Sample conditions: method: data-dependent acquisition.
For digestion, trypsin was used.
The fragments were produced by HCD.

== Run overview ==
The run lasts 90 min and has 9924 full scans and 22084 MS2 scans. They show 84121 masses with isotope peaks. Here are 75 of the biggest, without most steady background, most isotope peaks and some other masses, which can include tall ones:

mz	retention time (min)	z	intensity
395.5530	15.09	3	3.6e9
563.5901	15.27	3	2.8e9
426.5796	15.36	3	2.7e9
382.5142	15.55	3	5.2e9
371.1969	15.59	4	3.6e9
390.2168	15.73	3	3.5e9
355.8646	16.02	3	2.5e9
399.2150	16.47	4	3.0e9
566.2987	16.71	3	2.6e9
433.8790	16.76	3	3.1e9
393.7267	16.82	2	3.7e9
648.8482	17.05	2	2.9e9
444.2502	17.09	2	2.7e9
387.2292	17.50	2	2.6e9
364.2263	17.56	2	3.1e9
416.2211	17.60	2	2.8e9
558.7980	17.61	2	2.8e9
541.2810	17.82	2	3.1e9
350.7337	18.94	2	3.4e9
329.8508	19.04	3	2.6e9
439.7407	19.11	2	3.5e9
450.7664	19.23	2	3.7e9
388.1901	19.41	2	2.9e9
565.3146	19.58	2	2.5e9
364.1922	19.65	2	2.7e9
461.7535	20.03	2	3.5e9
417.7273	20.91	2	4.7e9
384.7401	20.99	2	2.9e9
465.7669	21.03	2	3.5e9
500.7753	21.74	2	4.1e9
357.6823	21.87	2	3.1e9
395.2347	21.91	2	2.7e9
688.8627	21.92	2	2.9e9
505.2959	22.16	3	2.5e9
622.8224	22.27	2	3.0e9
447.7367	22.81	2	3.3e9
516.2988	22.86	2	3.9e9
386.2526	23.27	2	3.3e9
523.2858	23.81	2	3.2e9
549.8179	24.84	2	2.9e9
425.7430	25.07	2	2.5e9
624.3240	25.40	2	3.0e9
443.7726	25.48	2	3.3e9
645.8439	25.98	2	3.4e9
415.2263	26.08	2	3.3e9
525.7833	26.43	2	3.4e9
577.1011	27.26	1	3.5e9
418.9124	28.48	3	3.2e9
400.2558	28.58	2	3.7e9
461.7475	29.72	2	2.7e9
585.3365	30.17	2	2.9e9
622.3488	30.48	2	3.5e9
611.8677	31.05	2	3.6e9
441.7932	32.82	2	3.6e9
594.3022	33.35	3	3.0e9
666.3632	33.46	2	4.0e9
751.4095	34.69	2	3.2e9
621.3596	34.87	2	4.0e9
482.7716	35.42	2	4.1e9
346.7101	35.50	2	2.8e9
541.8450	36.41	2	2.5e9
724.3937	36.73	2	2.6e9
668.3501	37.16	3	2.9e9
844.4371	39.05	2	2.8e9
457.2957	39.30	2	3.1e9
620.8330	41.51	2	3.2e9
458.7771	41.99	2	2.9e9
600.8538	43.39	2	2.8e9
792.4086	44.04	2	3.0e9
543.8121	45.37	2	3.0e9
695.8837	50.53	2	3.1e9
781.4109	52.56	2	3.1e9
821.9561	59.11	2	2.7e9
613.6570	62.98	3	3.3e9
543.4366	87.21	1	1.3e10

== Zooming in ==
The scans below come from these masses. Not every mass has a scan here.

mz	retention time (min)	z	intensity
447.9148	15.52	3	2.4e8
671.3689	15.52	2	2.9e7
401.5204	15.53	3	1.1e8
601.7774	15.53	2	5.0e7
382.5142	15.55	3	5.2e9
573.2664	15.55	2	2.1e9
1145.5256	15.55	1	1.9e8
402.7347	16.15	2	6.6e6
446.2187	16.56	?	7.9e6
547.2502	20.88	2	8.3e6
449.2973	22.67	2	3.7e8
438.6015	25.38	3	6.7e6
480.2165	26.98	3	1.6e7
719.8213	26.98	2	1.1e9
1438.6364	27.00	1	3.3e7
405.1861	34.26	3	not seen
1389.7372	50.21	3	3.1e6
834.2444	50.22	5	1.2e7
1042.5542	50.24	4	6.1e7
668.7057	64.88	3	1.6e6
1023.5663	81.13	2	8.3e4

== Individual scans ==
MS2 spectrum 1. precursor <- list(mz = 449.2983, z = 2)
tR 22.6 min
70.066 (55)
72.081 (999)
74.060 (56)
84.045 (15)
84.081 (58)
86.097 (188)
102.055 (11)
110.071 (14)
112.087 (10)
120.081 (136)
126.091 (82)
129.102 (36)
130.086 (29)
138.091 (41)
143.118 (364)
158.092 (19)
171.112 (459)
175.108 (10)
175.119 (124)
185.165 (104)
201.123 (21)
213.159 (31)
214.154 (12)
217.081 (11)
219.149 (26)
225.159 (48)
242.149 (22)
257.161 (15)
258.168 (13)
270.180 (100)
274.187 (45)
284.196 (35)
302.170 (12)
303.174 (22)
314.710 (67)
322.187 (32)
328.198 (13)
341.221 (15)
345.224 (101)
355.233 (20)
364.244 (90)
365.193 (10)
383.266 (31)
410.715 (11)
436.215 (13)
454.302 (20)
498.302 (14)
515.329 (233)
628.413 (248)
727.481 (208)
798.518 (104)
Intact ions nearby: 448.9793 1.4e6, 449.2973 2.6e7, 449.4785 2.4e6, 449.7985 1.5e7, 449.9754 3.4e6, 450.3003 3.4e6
Proposed peptides: {"VAVIK[Acetyl]AVR": "90%"}
Peak labels:
Imm-V	72.08
b2	171.11
a2	143.12
y5	628.41
y4	515.33
y6	727.48
Imm-L/I	86.10
y1	175.12
VI-CO internal	185.17
y7	798.52
y3	345.22
b3	270.18
y6^2+	364.24
Imm-K(ac)-NH3	126.09
y5^2+	314.71
y2	274.19
IK[Acetyl] internal	284.20
b4	383.27
VI internal	213.16
K[Acetyl]A internal	242.15
AVIK[Acetyl] internal	454.30
IK[Acetyl]A internal	355.23
y1-NH3	158.09
y2-NH3	257.16
y4-NH3	498.30
y3-NH3	328.20
y4^2+	258.17
K[Acetyl]A-CO internal	214.15
Imm-R-NH3	112.09

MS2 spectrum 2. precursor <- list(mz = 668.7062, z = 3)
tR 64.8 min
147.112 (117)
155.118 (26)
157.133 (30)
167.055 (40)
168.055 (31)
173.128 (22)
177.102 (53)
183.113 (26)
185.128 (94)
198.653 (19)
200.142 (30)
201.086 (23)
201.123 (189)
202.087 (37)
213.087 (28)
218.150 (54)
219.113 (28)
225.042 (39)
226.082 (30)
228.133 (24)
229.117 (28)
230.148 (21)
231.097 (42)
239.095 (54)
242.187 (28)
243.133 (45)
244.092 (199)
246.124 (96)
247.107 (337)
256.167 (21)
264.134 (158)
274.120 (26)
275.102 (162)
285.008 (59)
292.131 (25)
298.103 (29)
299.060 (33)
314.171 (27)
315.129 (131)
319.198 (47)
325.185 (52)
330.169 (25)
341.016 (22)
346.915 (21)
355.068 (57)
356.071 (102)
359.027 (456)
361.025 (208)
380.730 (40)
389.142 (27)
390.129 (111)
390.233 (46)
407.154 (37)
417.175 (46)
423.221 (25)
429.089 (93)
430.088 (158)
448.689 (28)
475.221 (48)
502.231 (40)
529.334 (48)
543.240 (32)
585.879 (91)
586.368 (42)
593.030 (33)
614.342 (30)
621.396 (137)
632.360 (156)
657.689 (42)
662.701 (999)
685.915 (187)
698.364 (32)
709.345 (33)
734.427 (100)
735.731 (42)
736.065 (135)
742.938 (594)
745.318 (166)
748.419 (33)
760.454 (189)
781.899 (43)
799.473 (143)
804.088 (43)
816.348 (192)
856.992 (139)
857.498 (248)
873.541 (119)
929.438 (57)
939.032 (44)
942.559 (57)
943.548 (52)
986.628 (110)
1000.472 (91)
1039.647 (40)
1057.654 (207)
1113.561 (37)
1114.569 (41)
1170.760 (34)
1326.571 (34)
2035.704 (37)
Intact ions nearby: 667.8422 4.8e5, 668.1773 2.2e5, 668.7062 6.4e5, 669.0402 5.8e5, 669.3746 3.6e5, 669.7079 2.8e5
Proposed peptides: {"QYDINEAIALLKELATAK": "99%"}
Peak labels:
precursor-H2O^3+	662.70
y14^2+	742.94
y16^2+ isotope	857.50
y10	1057.65
NE internal	244.09
b7-H2O	816.35
y7	760.45
y2-NH3	201.12
y13^2+	685.92
b6-H2O	745.32
b2-NH3	275.10
a2	264.13
y6	632.36
y15^2+	799.47
y16^2+	856.99
y12^2+	621.40
NEA internal	315.13
y8	873.54
y1	147.11
b3-NH3	390.13
y9	986.63
y14-NH3^2+	734.43
AI internal	185.13
y11^2+	585.88
b9-H2O	1000.47
b8-H2O	929.44
y2	218.15
y10^2+	529.33
y3	319.20
y4	390.23
EL internal	243.13
b10-H2O isotope	1114.57
y10-H2O	1039.65
b4-H2O	502.23
y7^2+	380.73
b10-H2O	1113.56
b3	407.15
y11	1170.76
y6-H2O	614.34
NE-H2O internal	226.08
AI-CO internal	157.13
LK internal	242.19
DI internal	229.12
b3-H2O	389.14
EAI internal	314.17
b2-H2O	274.12
b2	292.13
IN internal	228.13
EA internal	201.09
AIA internal	256.17

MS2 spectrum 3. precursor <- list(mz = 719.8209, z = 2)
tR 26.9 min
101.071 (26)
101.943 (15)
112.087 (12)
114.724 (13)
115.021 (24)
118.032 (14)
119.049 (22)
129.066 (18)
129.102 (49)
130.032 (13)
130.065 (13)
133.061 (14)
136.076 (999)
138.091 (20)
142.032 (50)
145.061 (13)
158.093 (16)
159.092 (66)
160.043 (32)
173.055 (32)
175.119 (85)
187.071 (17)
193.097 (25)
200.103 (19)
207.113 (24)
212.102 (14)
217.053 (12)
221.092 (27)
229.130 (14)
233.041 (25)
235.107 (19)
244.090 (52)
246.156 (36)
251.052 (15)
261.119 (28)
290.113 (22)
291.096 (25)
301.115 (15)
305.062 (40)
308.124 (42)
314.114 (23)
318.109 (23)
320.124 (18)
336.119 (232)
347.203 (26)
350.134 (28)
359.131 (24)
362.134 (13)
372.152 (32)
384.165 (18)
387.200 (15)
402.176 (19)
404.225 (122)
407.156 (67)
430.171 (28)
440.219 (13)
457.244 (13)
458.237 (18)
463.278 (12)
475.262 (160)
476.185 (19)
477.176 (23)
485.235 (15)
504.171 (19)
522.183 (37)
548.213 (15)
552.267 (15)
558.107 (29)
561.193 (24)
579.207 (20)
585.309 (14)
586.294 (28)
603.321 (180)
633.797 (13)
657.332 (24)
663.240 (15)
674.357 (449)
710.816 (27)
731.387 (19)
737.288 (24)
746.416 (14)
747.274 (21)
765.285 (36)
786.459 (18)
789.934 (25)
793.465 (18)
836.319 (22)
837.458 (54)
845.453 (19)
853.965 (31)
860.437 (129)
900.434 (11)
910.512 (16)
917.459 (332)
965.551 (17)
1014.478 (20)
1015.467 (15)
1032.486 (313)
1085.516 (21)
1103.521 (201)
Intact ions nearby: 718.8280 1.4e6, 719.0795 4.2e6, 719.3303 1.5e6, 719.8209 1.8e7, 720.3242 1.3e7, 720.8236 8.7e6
Proposed peptides: {"DGYADGWAQAGTAR": "99%"}
Peak labels:
Imm-Y	136.08
y7	674.36
y9	917.46
y10	1032.49
b3	336.12
y11	1103.52
y6	603.32
y5	475.26
y8	860.44
y4	404.23
y1	175.12
b4	407.16
Imm-W	159.09
a3	308.12
b5	522.18
b7	765.29
y2	246.16
b2	173.06
ADGW internal	430.17
y6-NH3	586.29
YAD internal	350.13
precursor-H2O^2+	710.82
GY internal	221.09
Imm-Q	101.07
y3	347.20
GY-CO internal	193.10
YA-CO internal	207.11
a7	737.29
y7-NH3	657.33
b6-H2O	561.19
b3-H2O	318.11
b8	836.32
y11-H2O	1085.52
b7-H2O	747.27
b6	579.21
y10-H2O	1014.48
AQ internal	200.10
b5-H2O	504.17
YA internal	235.11
AG internal	129.07
y5-NH3	458.24
AD internal	187.07
y1-NH3	158.09
y10-NH3	1015.47
y4-NH3	387.20
y11^2+	552.27
y6-H2O	585.31
y2-NH3	229.13
y12^2+	633.80
a2	145.06
Imm-R-NH3	112.09
y9-NH3	900.43

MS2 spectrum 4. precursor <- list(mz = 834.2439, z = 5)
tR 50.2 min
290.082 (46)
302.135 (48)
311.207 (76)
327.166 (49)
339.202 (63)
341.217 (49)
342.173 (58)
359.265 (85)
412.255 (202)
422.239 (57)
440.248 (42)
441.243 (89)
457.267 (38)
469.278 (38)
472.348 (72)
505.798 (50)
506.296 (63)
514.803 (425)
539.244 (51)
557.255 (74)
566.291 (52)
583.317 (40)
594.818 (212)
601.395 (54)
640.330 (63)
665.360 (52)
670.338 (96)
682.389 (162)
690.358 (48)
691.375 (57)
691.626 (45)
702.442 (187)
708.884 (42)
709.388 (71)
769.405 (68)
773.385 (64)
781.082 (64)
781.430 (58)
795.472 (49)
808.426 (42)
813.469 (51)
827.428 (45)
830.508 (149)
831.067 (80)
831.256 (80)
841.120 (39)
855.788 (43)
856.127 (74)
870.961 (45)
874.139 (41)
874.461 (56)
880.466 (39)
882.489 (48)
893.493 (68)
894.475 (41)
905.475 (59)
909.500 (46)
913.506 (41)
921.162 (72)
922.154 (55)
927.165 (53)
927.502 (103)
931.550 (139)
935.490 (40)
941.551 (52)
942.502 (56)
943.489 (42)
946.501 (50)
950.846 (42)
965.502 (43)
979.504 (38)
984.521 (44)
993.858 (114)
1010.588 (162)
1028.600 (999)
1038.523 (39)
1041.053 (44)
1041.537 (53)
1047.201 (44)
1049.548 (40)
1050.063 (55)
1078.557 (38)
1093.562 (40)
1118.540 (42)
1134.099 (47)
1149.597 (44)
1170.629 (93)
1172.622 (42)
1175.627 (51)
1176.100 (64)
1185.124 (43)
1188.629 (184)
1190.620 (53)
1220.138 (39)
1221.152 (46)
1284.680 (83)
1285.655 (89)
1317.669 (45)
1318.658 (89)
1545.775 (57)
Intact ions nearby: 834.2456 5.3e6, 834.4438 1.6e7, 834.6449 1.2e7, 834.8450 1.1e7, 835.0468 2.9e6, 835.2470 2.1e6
Proposed peptides: {"AAVK[Acetyl]GNVINLSLGFSHPVDHQLPAGITAEC[Carbamidomethyl]PTQTEIVLK": "85%"}
Peak labels:
y9	1028.60
y9^2+	514.80
y10^2+	594.82
b4	412.26
y6	702.44
y10	1188.63
b7	682.39
y9-H2O	1010.59
y7	830.51
y8	931.55
b29^3+	993.86
b27^3+ isotope	927.50
PTQTEI internal	670.34
b22^2+	1170.63
VK[Acetyl]GN internal	441.24
y24-H2O^2+	1318.66
y3	359.27
b25^3+ isotope	856.13
PTQTE internal	557.26
y4	472.35
b26^3+	893.49
y9-NH3^2+	506.30
QLP internal	339.20
y17-H2O^2+	905.48
b20^2+	1050.06
y5	601.40
b27^3+	927.17
b20-NH3^2+	1041.54
b6-NH3	566.29
b7-NH3	665.36
y7-NH3	813.47
y9-H2O^2+	505.80
b8	795.47
AVK[Acetyl] internal	341.22
PTQ internal	327.17
PVDHQL internal	690.36
TAE internal	302.14
EC[Carbamidomethyl] internal	290.08
b9	909.50
y11	1317.67
b20-H2O^2+	1041.05
b30^3+	1047.20
b25^3+	855.79
PAGIT internal	440.25
b28^3+	950.85
b6	583.32
b5	469.28
y8-H2O^2+	457.27

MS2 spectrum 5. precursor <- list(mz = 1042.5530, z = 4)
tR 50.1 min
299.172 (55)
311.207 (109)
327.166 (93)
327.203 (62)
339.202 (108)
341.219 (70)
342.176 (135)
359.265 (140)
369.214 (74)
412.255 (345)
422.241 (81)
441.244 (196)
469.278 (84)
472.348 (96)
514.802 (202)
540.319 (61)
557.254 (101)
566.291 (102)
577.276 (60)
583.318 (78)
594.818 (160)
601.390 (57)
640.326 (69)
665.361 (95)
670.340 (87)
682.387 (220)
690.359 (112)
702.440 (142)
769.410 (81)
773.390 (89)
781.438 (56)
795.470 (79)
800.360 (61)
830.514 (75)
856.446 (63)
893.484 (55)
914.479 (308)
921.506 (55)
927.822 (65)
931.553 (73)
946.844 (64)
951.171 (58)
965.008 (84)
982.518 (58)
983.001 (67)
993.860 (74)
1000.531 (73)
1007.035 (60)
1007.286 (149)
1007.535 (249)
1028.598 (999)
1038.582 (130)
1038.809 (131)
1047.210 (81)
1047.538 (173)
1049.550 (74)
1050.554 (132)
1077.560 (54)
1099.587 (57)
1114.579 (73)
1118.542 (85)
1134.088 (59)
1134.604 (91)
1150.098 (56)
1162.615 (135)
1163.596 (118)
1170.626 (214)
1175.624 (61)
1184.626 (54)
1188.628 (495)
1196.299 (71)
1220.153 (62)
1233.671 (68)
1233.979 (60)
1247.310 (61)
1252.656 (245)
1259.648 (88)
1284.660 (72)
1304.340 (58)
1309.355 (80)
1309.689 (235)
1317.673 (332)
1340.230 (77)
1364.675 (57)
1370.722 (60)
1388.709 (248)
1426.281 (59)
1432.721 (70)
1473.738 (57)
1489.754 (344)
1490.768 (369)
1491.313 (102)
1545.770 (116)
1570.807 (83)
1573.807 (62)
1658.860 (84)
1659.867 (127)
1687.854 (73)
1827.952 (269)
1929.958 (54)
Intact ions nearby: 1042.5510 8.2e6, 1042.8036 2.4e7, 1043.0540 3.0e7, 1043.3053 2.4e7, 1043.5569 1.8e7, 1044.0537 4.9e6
Same neutral mass as scan 4, in a different charge state and at about the same time. The peaks in common include that scan's y5, y6, y8, y9, y9^2+, y10, y10^2+ and y11.
Proposed peptides: {"AAVK[Acetyl]GNVINLSLGFSHPVDHQLPAGITAEC[Carbamidomethyl]PTQTEIVLK": "90%"}
Peak labels:
y9	1028.60
y10	1188.63
y13 isotope	1490.77
b4	412.26
y13	1489.75
y11	1317.67
y17^2+	914.48
y17	1827.95
y37^4+ 2nd isotope	1007.54
y12	1388.71
y35^3+	1252.66
y36^3+ isotope	1309.69
b7	682.39
b22^2+	1170.63
y9^2+	514.80
VK[Acetyl]GN internal	441.24
b30^3+ isotope	1047.54
y10^2+	594.82
y37^4+ isotope	1007.29
y6	702.44
y3	359.27
y32^3+	1162.62
K[Acetyl]GN internal	342.18
y15	1659.87
PVDHQL internal	690.36
QLP internal	339.20
b6-NH3	566.29
PTQTE internal	557.25
y4	472.35
b7-NH3	665.36
PTQ internal	327.17
PTQTEI internal	670.34
b5	469.28
b30^3+	1047.21
y36^3+	1309.36
b8	795.47
b6	583.32
b29^3+	993.86
y8	931.55
AVK[Acetyl] internal	341.22
VK[Acetyl]G internal	327.20
PVDHQ internal	577.28
y37^4+	1007.04
y5	601.39
b26^3+	893.48

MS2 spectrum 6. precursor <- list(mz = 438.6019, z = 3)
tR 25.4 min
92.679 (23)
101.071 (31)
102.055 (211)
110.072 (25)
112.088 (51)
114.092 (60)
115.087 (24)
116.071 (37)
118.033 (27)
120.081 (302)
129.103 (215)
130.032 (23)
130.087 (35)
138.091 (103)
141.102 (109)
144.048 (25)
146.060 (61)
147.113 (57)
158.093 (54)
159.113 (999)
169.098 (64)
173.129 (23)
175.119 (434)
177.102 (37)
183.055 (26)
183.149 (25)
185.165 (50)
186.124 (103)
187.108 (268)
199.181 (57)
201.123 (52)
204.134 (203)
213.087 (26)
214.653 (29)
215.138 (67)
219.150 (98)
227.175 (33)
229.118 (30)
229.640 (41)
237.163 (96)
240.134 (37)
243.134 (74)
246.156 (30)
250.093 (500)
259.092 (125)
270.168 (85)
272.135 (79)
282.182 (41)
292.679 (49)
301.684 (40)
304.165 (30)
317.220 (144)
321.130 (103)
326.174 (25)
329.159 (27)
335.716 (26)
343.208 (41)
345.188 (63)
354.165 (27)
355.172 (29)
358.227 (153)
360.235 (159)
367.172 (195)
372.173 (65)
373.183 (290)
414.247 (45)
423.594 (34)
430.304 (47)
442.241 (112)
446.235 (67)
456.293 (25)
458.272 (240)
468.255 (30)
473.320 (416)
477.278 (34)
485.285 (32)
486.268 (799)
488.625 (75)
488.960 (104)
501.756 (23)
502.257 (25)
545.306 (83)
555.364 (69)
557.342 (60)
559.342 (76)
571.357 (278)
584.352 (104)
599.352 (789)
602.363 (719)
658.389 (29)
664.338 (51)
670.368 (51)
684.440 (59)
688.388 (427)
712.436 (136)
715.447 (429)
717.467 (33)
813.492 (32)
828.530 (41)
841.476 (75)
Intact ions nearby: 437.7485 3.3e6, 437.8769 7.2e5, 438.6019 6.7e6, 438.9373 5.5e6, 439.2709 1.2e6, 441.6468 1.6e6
Proposed peptides: {"RDTLLLELK[Carbamidomethyl]R": "90%"}
Peak labels:
b4	486.27
b5	599.35
y4	602.36
y1	175.12
y5	715.45
y3	473.32
b3	373.18
a5	571.36
a4	458.27
Imm-E	102.06
y2	360.24
y5^2+	358.23
b6	712.44
y4-H2O	584.35
y3^2+	237.16
b2	272.14
b7	841.48
LE internal	243.13
TL internal	215.14
a3	345.19
a6	684.44
LL-CO internal	199.18
y1-NH3	158.09
Imm-R-NH3	112.09
y4-H2O^2+	292.68
y2-NH3	343.21
y6	828.53
y4^2+	301.68
LL internal	227.18
b4-H2O	468.26
b3-H2O	355.17
y3-NH3	456.29

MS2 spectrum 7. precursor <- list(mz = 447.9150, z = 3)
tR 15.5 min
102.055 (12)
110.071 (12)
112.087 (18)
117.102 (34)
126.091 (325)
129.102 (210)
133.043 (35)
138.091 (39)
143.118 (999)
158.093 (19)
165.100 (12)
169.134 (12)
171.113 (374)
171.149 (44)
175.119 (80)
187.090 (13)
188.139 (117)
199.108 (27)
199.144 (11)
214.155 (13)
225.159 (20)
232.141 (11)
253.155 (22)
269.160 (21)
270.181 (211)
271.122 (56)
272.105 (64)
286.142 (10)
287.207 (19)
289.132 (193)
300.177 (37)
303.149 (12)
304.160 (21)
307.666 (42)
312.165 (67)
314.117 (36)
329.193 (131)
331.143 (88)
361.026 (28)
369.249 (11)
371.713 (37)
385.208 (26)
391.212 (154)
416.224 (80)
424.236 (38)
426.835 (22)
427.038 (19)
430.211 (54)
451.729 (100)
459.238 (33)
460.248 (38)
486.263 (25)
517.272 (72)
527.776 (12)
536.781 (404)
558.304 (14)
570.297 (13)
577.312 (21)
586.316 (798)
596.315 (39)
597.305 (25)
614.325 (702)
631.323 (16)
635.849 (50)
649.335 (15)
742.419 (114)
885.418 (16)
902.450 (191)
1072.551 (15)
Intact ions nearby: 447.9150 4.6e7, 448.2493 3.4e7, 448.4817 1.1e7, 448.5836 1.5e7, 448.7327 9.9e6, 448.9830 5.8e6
Proposed peptides: {"AVVK[Acetyl]C[Carbamidomethyl]KPTSPGR": "90%"}
Peak labels:
a2	143.12
y10^2+	586.32
y6	614.33
y9^2+	536.78
b2	171.11
Imm-K(ac)-NH3	126.09
b3	270.18
C[Carbamidomethyl]K internal	289.13
y8	902.45
y10^3+	391.21
y3	329.19
y7	742.42
y8^2+	451.73
K[Acetyl]C[Carbamidomethyl] internal	331.14
y1	175.12
y4	416.22
y5	517.27
y3-NH3	312.17
VK[Acetyl]C[Carbamidomethyl] internal	430.21
y11^2+	635.85
VV-CO internal	171.15
y6^2+	307.67
y6-H2O	596.32
y11^3+	424.24
y7^2+	371.71
Imm-C(cam)	133.04
K[Acetyl]C[Carbamidomethyl]K internal	459.24
PT internal	199.11
y10-H2O^2+	577.31
y1-NH3	158.09
Imm-R-NH3	112.09
y8-NH3	885.42
y9	1072.55
VK[Acetyl]C[Carbamidomethyl]K internal	558.30
y3^2+	165.10
K[Acetyl]C[Carbamidomethyl]-CO internal	303.15
y9-H2O^2+	527.78
y2	232.14
VV internal	199.14
VVK[Acetyl] internal	369.25
PTS internal	286.14

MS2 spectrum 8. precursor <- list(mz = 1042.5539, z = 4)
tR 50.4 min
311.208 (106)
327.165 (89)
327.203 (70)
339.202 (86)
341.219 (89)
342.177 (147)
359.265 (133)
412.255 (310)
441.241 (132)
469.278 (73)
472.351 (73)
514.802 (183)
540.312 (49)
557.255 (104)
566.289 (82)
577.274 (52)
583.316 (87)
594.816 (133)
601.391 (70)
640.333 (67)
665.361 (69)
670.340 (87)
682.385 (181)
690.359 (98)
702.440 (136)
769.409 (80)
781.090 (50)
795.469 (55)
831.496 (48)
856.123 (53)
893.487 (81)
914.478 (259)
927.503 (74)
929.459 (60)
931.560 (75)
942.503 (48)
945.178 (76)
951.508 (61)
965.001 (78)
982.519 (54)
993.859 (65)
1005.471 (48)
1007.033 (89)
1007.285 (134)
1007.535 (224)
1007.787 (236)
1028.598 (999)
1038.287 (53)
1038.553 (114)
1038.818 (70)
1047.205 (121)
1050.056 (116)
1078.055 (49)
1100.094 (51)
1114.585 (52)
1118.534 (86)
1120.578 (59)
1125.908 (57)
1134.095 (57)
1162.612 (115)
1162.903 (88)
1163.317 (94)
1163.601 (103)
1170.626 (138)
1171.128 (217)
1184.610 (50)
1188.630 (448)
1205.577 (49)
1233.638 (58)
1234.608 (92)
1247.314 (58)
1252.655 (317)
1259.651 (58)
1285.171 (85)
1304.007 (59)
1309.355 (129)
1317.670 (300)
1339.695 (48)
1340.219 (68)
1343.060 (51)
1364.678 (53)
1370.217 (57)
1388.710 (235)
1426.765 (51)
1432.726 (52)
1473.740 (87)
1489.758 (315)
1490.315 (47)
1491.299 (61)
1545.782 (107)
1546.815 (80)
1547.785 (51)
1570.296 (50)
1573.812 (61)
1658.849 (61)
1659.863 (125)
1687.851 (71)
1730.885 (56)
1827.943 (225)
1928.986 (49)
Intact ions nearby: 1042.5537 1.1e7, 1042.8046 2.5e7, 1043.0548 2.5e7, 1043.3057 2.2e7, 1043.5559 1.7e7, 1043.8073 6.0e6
Same neutral mass as scan 4, in a different charge state and at about the same time. The peaks in common include that scan's y4, y5, y6, y9, y9^2+, y10, y10^2+ and y11.
Proposed peptides: {"AAVK[Acetyl]GNVINLSLGFSHPVDHQLPAGITAEC[Carbamidomethyl]PTQTEIVLK": "90%"}
Peak labels:
y9	1028.60
y10	1188.63
y35^3+	1252.66
y13	1489.76
b4	412.26
y11	1317.67
y17^2+	914.48
y37^4+ 3rd isotope	1007.79
y12	1388.71
y17	1827.94
y37^4+ 2nd isotope	1007.54
b22^2+ isotope	1171.13
y9^2+	514.80
b7	682.39
K[Acetyl]GN internal	342.18
b22^2+	1170.63
y6	702.44
y37^4+ isotope	1007.29
y3	359.27
y10^2+	594.82
y36^3+	1309.36
y15	1659.86
b30^3+	1047.21
b20^2+	1050.06
y32^3+	1162.61
PTQTE internal	557.26
PVDHQL internal	690.36
PTQ internal	327.17
y37^4+	1007.03
AVK[Acetyl] internal	341.22
PTQTEI internal	670.34
b6	583.32
QLP internal	339.20
b6-NH3	566.29
b26^3+	893.49
y4	472.35
b5	469.28
VK[Acetyl]G internal	327.20
y5	601.39
b7-NH3	665.36
b29^3+	993.86
y34^3+	1233.64
y16	1730.89
b8	795.47
precursor-NH3^4+	1038.29
PVDHQ internal	577.27
b30^2+	1570.30

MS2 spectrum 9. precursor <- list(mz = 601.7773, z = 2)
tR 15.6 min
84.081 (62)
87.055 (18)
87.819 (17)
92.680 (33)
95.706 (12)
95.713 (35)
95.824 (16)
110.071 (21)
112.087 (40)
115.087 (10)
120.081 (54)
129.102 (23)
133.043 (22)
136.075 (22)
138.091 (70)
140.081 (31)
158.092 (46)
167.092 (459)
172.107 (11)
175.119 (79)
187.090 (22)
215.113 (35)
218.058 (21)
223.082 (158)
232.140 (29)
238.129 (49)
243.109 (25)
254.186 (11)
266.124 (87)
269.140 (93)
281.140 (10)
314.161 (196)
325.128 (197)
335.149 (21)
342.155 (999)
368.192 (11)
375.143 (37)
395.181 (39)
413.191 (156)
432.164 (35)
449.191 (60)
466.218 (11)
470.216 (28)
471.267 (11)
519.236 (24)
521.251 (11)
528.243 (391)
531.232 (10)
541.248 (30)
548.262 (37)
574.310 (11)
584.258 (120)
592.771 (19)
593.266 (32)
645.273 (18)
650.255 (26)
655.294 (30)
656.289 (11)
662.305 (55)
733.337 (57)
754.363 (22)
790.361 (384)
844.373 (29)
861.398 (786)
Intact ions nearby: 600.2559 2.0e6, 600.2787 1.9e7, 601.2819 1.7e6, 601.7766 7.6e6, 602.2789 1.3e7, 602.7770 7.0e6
Proposed peptides: {"FH[Carbamidomethyl]AGANVGC[Carbamidomethyl]GR": "90%"}
Peak labels:
b2	342.16
y9	861.40
y10^2+	528.24
y8	790.36
a2	314.16
b3	413.19
y5-NH3^2+	266.12
y1	175.12
y4	449.19
y7	733.34
y6	662.31
Imm-F	120.08
y1-NH3	158.09
Imm-R-NH3	112.09
b3-H2O	395.18
y5	548.26
y3-NH3	375.14
y4-NH3	432.16
y2-NH3	215.11
precursor-NH3^2+	593.27
b6	655.29
b5	541.25
y9-NH3	844.37
y2	232.14
b4	470.22
GAN internal	243.11
b7	754.36
Imm-C(cam)	133.04
GC[Carbamidomethyl] internal	218.06
Imm-H	110.07
precursor-H2O^2+	592.77
y6-NH3	645.27
Imm-N	87.06
y5-NH3	531.23

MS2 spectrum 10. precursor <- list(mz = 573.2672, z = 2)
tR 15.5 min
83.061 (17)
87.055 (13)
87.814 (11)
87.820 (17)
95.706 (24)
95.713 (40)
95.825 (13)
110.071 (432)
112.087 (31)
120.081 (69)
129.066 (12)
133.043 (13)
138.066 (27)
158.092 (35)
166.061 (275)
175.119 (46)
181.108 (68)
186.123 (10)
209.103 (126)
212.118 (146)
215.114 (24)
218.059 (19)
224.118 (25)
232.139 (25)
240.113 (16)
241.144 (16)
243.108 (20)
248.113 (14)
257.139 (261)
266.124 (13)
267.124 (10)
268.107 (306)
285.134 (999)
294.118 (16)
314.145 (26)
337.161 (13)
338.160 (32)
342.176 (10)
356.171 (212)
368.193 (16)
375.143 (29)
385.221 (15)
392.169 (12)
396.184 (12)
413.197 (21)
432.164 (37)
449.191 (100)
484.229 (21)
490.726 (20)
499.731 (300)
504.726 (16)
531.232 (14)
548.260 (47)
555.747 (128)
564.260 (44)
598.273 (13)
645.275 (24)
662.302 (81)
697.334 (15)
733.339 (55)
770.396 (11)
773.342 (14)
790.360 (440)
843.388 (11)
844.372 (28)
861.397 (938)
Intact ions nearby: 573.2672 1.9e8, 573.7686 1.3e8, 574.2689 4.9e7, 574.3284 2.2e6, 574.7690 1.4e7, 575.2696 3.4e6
Against scan 9, the neutral mass is about 57.02 Da lighter. Recurring here: that scan's y1, y2, y4, y5, y6, y7, y8 and y9. Moved by the same mass: scan 9's b2 to 285.13, b3 to 356.17, b5 to 484.23, b6 to 598.27, b7 to 697.33.
Proposed peptides: {"FHAGANVGC[Carbamidomethyl]GR": "99%"}
Peak labels:
b2	285.13
y9	861.40
y8	790.36
Imm-H	110.07
y10^2+	499.73
a2	257.14
b3	356.17
HA internal	209.10
y4	449.19
y6	662.30
Imm-F	120.08
HA-CO internal	181.11
y7	733.34
y5	548.26
y1	175.12
precursor-H2O^2+	564.26
y4-NH3	432.16
y1-NH3	158.09
b3-H2O	338.16
Imm-R-NH3	112.09
y3-NH3	375.14
y9-NH3	844.37
AGAN internal	314.15
y2	232.14
y2-NH3	215.11
y6-NH3	645.28
b5	484.23
GAN internal	243.11
GC[Carbamidomethyl] internal	218.06
b7	697.33
y5-NH3	531.23
b6	598.27
Imm-C(cam)	133.04
y5-NH3^2+	266.12
Imm-N	87.06
HAGA internal	337.16
AG internal	129.07
y3	392.17
b2-H2O	267.12
GANV internal	342.18

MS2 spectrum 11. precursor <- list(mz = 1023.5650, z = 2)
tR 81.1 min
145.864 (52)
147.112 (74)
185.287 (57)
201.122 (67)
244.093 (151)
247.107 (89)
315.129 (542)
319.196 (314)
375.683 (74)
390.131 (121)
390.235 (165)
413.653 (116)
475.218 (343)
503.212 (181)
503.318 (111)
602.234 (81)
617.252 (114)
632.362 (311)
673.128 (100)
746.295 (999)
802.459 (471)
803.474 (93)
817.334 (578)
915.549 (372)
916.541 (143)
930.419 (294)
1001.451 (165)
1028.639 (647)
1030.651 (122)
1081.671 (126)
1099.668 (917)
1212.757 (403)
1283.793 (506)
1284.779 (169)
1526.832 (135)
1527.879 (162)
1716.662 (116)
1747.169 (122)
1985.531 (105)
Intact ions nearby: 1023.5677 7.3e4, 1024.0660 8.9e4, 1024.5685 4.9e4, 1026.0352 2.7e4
Against scan 2, the neutral mass is about 42.02 Da heavier. The peaks in common include that scan's y1, y3, y4 and y6. Shifted by that mass: that scan's y7 to 802.46, y8 to 915.55, y9 to 1028.64, y10 to 1099.67, y11 to 1212.76.
Proposed peptides: {"QYDINEAIALLK[Acetyl]ELATAK": "90%"}
Peak labels:
b6-NH3	746.30
y10	1099.67
y9	1028.64
b7-NH3	817.33
NEA internal	315.13
y12	1283.79
y7	802.46
y11	1212.76
y8	915.55
y3	319.20
y6	632.36
b8-NH3	930.42
b4-NH3	503.21
y4	390.24
b9-NH3	1001.45
NE internal	244.09
y10-H2O	1081.67
b3-NH3	390.13
b5-NH3	617.25
y5	503.32
y1	147.11
y2-NH3	201.12

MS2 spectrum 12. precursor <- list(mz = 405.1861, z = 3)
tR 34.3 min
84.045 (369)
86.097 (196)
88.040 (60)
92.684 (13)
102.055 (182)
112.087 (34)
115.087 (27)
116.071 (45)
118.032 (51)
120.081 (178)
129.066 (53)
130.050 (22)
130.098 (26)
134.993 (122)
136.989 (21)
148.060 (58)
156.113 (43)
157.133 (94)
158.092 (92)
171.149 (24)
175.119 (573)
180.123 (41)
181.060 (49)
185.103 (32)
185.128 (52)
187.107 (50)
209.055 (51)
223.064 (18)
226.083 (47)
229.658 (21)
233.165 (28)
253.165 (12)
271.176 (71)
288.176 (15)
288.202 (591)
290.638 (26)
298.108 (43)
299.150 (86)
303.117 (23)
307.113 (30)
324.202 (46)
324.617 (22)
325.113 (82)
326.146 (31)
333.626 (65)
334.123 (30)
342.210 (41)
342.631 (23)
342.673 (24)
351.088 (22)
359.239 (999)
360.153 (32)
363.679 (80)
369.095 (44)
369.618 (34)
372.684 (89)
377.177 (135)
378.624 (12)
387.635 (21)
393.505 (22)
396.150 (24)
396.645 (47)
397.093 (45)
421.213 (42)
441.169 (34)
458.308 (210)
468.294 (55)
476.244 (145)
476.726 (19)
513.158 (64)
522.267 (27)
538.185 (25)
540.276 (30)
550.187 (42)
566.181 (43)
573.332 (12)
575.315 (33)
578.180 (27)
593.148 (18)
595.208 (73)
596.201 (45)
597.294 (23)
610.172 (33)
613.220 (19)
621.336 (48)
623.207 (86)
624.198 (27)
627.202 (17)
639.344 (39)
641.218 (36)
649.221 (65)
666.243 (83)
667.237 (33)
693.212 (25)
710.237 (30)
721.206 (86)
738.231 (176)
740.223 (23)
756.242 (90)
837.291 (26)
Proposed peptides: {"ENEPFDVALR with an aluminium ion in place of three protons (+23.958 Da); the site is not settled": "90%"}
Peak labels:
y3	359.24
y2	288.20
y1	175.12
Imm-E-H2O	84.05
y4	458.31
Imm-L/I	86.10
a1	102.06
Imm-F	120.08
b6-H2O	738.23
AL-CO internal	157.13
y1-NH3	158.09
b6	756.24
y6^2+	372.68
y5^2+	299.15
y6-H2O^2+	363.68
y2-NH3	271.18
EPFD[Cation:Al] internal	513.16
AL internal	185.13
b2-H2O	226.08
y7^2+	421.21
y3-NH3	342.21
y3^2+	180.12
Imm-R-NH3	112.09
y5-NH3^2+	290.64
b7-H2O	837.29
y5	597.29
y4^2+	229.66
y8-H2O^2+	476.73

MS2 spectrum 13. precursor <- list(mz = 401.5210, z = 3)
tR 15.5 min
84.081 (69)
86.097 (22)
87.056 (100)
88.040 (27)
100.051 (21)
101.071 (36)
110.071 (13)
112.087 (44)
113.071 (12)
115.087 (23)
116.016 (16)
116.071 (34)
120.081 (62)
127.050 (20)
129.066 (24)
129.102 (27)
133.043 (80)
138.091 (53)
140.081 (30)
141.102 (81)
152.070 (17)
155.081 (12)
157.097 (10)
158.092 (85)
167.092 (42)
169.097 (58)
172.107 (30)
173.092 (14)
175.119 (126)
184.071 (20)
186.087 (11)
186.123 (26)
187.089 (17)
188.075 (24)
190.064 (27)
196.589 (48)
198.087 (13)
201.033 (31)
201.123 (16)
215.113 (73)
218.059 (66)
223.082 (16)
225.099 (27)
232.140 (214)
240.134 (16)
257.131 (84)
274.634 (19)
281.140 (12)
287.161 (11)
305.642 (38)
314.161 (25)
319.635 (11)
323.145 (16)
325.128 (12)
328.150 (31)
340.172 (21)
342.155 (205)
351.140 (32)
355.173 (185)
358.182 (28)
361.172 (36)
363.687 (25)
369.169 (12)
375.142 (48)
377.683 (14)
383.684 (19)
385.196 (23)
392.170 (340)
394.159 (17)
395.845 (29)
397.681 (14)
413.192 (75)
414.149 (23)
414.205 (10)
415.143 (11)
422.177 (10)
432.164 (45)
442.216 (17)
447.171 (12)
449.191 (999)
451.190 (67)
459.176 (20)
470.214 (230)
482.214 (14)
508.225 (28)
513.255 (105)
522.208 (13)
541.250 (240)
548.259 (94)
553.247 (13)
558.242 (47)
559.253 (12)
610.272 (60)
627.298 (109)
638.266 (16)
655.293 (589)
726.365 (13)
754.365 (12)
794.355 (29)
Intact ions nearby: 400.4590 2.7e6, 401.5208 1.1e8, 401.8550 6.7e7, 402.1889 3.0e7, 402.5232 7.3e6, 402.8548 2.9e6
Same neutral mass as scan 9, at another charge and at about the same time. A modification may sit on another residue here, which would move the fragments between the two sites. The peaks in common include scan 9's b4, b5, b6, b7, y1, y2, y4 and y5.
Proposed peptides: {"[Carbamidomethyl]-FHAGANVGC[Carbamidomethyl]GR": "50%", "FH[Carbamidomethyl]AGANVGC[Carbamidomethyl]GR": "25%"}
Positional isomers that this scan does not fully resolve.
Peak labels (best match):
y4	449.19
b6	655.29
y3	392.17
b5	541.25
b4	470.21
y2	232.14
b2	342.16
y1	175.12
a6	627.30
a5	513.26
Imm-N	87.06
y5	548.26
y1-NH3	158.09
Imm-C(cam)	133.04
b3	413.19
y2-NH3	215.11
GC[Carbamidomethyl] internal	218.06
Imm-F	120.08
y3^2+	196.59
y3-NH3	375.14
y4-NH3	432.16
Imm-R-NH3	112.09
AG-CO internal	101.07
b6^2+	328.15
precursor-NH3^3+	395.85
b8-NH3	794.36
GC[Carbamidomethyl]-CO internal	190.06
y4^2+	225.10
VG-CO internal	129.10
a2	314.16
AG internal	129.07
y3-NH3^2+	188.08
a3	385.20
y5^2+	274.63
a4	442.22
y6-NH3^2+	323.15
b6-NH3	638.27
b7^2+	377.68
b8-NH3^2+	397.68
Imm-H	110.07
a7	726.37
b7	754.37
b7-NH3^2+	369.17
b6-NH3^2+	319.64
AN internal	186.09
VG internal	157.10

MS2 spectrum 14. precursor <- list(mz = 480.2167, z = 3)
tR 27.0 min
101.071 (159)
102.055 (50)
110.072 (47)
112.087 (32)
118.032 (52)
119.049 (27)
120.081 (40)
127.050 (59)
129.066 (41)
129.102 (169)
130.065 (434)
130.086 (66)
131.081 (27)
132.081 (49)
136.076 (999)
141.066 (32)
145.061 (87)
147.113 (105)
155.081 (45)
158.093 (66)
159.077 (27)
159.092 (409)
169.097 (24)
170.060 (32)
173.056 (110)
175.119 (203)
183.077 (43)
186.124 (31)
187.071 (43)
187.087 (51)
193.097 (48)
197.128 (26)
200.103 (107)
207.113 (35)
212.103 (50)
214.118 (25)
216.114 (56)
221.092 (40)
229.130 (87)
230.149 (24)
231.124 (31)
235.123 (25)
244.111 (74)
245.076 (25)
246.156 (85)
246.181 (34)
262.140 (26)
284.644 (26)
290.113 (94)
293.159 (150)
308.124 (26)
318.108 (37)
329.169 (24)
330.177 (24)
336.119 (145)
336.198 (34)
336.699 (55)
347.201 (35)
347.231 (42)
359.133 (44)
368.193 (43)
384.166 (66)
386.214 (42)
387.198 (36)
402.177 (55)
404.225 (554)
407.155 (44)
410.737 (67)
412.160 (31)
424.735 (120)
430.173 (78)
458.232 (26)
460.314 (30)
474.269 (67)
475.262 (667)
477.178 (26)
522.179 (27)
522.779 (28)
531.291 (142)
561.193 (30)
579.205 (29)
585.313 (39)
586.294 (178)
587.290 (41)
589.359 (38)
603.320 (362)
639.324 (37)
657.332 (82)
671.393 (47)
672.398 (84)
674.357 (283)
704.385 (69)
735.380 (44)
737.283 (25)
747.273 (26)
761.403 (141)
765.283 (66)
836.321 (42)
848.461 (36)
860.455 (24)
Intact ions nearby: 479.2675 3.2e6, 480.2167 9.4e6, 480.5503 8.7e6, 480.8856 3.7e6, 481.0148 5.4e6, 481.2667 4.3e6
The same neutral mass as scan 3, in a different charge state and at about the same time. The peaks in common include scan 3's b8, y1, y2, y3, y4, y5, y6 and y7.
Proposed peptides: {"DGYADGWAQAGTAR": "99%"}
Peak labels:
Imm-Y	136.08
y5	475.26
y4	404.23
Imm-W	159.09
y6	603.32
y7	674.36
y1	175.12
y6-NH3	586.29
Imm-Q	101.07
y6-H2O^2+	293.16
b3	336.12
b2	173.06
AQ internal	200.10
a2	145.06
y2-NH3	229.13
y2	246.16
y7-NH3	657.33
ADGW internal	430.17
y1-NH3	158.09
b7	765.28
GY-CO internal	193.10
DGW internal	359.13
b4	407.16
AD internal	187.07
y4-H2O	386.21
b8	836.32
AG internal	129.07
GY internal	221.09
y6-H2O	585.31
b3-H2O	318.11
y4-NH3	387.20
y3	347.20
GT-H2O internal	141.07
Imm-R-NH3	112.09
b6-H2O	561.19
b6	579.21
GT internal	159.08
GT-CO internal	131.08
b5	522.18
b7-H2O	747.27
a3	308.12
y5-NH3	458.23
y7-NH3^2+	329.17
y3-NH3	330.18

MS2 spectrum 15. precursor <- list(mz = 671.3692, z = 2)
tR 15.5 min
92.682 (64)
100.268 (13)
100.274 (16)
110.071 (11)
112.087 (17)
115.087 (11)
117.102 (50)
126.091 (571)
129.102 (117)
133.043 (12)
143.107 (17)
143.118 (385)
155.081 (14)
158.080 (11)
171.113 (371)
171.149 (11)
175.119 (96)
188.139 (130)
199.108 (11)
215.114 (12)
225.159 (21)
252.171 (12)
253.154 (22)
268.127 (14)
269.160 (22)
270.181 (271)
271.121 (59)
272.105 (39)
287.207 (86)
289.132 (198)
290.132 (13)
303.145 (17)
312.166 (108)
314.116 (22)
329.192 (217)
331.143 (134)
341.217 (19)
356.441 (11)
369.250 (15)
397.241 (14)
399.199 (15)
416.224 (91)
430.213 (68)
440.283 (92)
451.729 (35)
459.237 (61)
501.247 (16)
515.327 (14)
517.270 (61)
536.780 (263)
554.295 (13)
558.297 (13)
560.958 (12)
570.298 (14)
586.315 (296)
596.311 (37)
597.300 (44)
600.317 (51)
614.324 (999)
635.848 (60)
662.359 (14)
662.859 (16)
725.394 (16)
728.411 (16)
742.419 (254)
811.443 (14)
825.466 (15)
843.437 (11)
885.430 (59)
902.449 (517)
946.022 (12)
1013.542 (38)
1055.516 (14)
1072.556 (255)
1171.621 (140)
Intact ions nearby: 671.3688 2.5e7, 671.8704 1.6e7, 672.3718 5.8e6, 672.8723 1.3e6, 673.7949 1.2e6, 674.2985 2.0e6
Same neutral mass as scan 7, at another charge and at about the same time. Shared peaks include that scan's y6, y7, y8, y8^2+, y9, y9^2+, y10^2+ and y11^2+.
Proposed peptides: {"AVVK[Acetyl]C[Carbamidomethyl]KPTSPGR": "99%"}
Peak labels:
y6	614.32
Imm-K(ac)-NH3	126.09
y8	902.45
a2	143.12
b2	171.11
y10^2+	586.32
b3	270.18
y9^2+	536.78
y9	1072.56
y7	742.42
y3	329.19
C[Carbamidomethyl]K internal	289.13
y10	1171.62
K[Acetyl]C[Carbamidomethyl] internal	331.14
y3-NH3	312.17
y1	175.12
b4	440.28
y4	416.22
VK[Acetyl]C[Carbamidomethyl] internal	430.21
y5	517.27
K[Acetyl]C[Carbamidomethyl]K internal	459.24
y11^2+	635.85
y8-NH3	885.43
b5	600.32
y6-NH3	597.30
b9	1013.54
y6-H2O	596.31
y8^2+	451.73
K[Acetyl]C[Carbamidomethyl]-CO internal	303.15
Imm-R-NH3	112.09
b6	728.41
precursor-NH3^2+	662.86
y7-NH3	725.39
b7	825.47
y4-NH3	399.20
VVK[Acetyl] internal	369.25
precursor-H2O^2+	662.36
PG internal	155.08
b3-H2O	252.17
Imm-C(cam)	133.04
y2-NH3	215.11
PT internal	199.11

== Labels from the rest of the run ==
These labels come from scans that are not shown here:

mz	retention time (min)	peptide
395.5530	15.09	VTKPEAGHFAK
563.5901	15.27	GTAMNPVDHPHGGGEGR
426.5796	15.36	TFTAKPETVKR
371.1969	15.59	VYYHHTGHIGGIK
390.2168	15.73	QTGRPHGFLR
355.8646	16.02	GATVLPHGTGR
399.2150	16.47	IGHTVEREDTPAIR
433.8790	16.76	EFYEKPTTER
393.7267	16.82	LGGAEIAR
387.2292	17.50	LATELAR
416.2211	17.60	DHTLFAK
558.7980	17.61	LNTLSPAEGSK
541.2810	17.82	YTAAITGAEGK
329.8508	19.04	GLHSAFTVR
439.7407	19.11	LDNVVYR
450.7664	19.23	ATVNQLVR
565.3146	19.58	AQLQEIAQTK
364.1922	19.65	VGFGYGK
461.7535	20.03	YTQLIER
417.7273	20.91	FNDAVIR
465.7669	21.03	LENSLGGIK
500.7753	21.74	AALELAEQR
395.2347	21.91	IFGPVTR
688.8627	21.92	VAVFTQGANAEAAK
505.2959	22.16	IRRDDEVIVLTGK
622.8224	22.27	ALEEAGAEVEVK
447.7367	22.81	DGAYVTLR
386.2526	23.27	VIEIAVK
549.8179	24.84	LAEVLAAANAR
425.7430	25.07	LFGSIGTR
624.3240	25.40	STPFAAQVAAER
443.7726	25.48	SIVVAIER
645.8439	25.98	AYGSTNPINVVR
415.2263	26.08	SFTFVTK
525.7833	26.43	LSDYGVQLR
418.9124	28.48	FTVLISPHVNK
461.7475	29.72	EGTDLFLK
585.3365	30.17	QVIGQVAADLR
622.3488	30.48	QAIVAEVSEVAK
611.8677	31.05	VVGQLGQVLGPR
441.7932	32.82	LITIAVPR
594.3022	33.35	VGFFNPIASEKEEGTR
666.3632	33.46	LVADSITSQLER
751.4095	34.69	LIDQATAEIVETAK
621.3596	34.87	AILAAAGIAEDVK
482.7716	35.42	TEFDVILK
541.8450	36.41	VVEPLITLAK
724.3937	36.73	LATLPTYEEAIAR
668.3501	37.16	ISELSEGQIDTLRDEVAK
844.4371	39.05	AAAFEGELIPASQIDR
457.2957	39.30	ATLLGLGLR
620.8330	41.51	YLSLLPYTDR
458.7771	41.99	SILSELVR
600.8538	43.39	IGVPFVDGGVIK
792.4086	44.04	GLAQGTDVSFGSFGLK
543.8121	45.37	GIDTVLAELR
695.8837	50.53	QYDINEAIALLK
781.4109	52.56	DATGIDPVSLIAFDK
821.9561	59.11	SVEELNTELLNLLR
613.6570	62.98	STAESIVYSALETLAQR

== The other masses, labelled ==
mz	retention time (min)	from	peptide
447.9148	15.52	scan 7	AVVK[Acetyl]C[Carbamidomethyl]KPTSPGR
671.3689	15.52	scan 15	AVVK[Acetyl]C[Carbamidomethyl]KPTSPGR
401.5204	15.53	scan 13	[Carbamidomethyl]-FHAGANVGC[Carbamidomethyl]GR (uncertain)
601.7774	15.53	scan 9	FH[Carbamidomethyl]AGANVGC[Carbamidomethyl]GR
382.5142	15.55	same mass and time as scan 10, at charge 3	FHAGANVGC[Carbamidomethyl]GR
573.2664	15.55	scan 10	FHAGANVGC[Carbamidomethyl]GR
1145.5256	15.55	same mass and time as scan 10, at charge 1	FHAGANVGC[Carbamidomethyl]GR
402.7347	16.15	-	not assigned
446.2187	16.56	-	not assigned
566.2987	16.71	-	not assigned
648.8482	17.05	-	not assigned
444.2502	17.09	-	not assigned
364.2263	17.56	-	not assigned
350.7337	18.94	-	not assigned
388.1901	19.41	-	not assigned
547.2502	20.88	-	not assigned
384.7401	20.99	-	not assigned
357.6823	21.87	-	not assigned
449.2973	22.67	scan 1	VAVIK[Acetyl]AVR
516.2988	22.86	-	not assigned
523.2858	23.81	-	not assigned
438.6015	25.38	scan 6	RDTLLLELK[Carbamidomethyl]R
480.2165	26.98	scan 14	DGYADGWAQAGTAR
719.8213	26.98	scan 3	DGYADGWAQAGTAR
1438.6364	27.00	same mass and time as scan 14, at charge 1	DGYADGWAQAGTAR
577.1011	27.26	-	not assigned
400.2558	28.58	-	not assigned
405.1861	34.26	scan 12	ENEPFDVALR plus an aluminium ion in place of three protons (+23.958 Da), site not determined
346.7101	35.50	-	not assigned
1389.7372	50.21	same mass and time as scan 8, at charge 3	AAVK[Acetyl]GNVINLSLGFSHPVDHQLPAGITAEC[Carbamidomethyl]PTQTEIVLK
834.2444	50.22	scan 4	AAVK[Acetyl]GNVINLSLGFSHPVDHQLPAGITAEC[Carbamidomethyl]PTQTEIVLK
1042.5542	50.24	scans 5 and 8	AAVK[Acetyl]GNVINLSLGFSHPVDHQLPAGITAEC[Carbamidomethyl]PTQTEIVLK
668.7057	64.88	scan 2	QYDINEAIALLKELATAK
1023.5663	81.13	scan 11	QYDINEAIALLK[Acetyl]ELATAK
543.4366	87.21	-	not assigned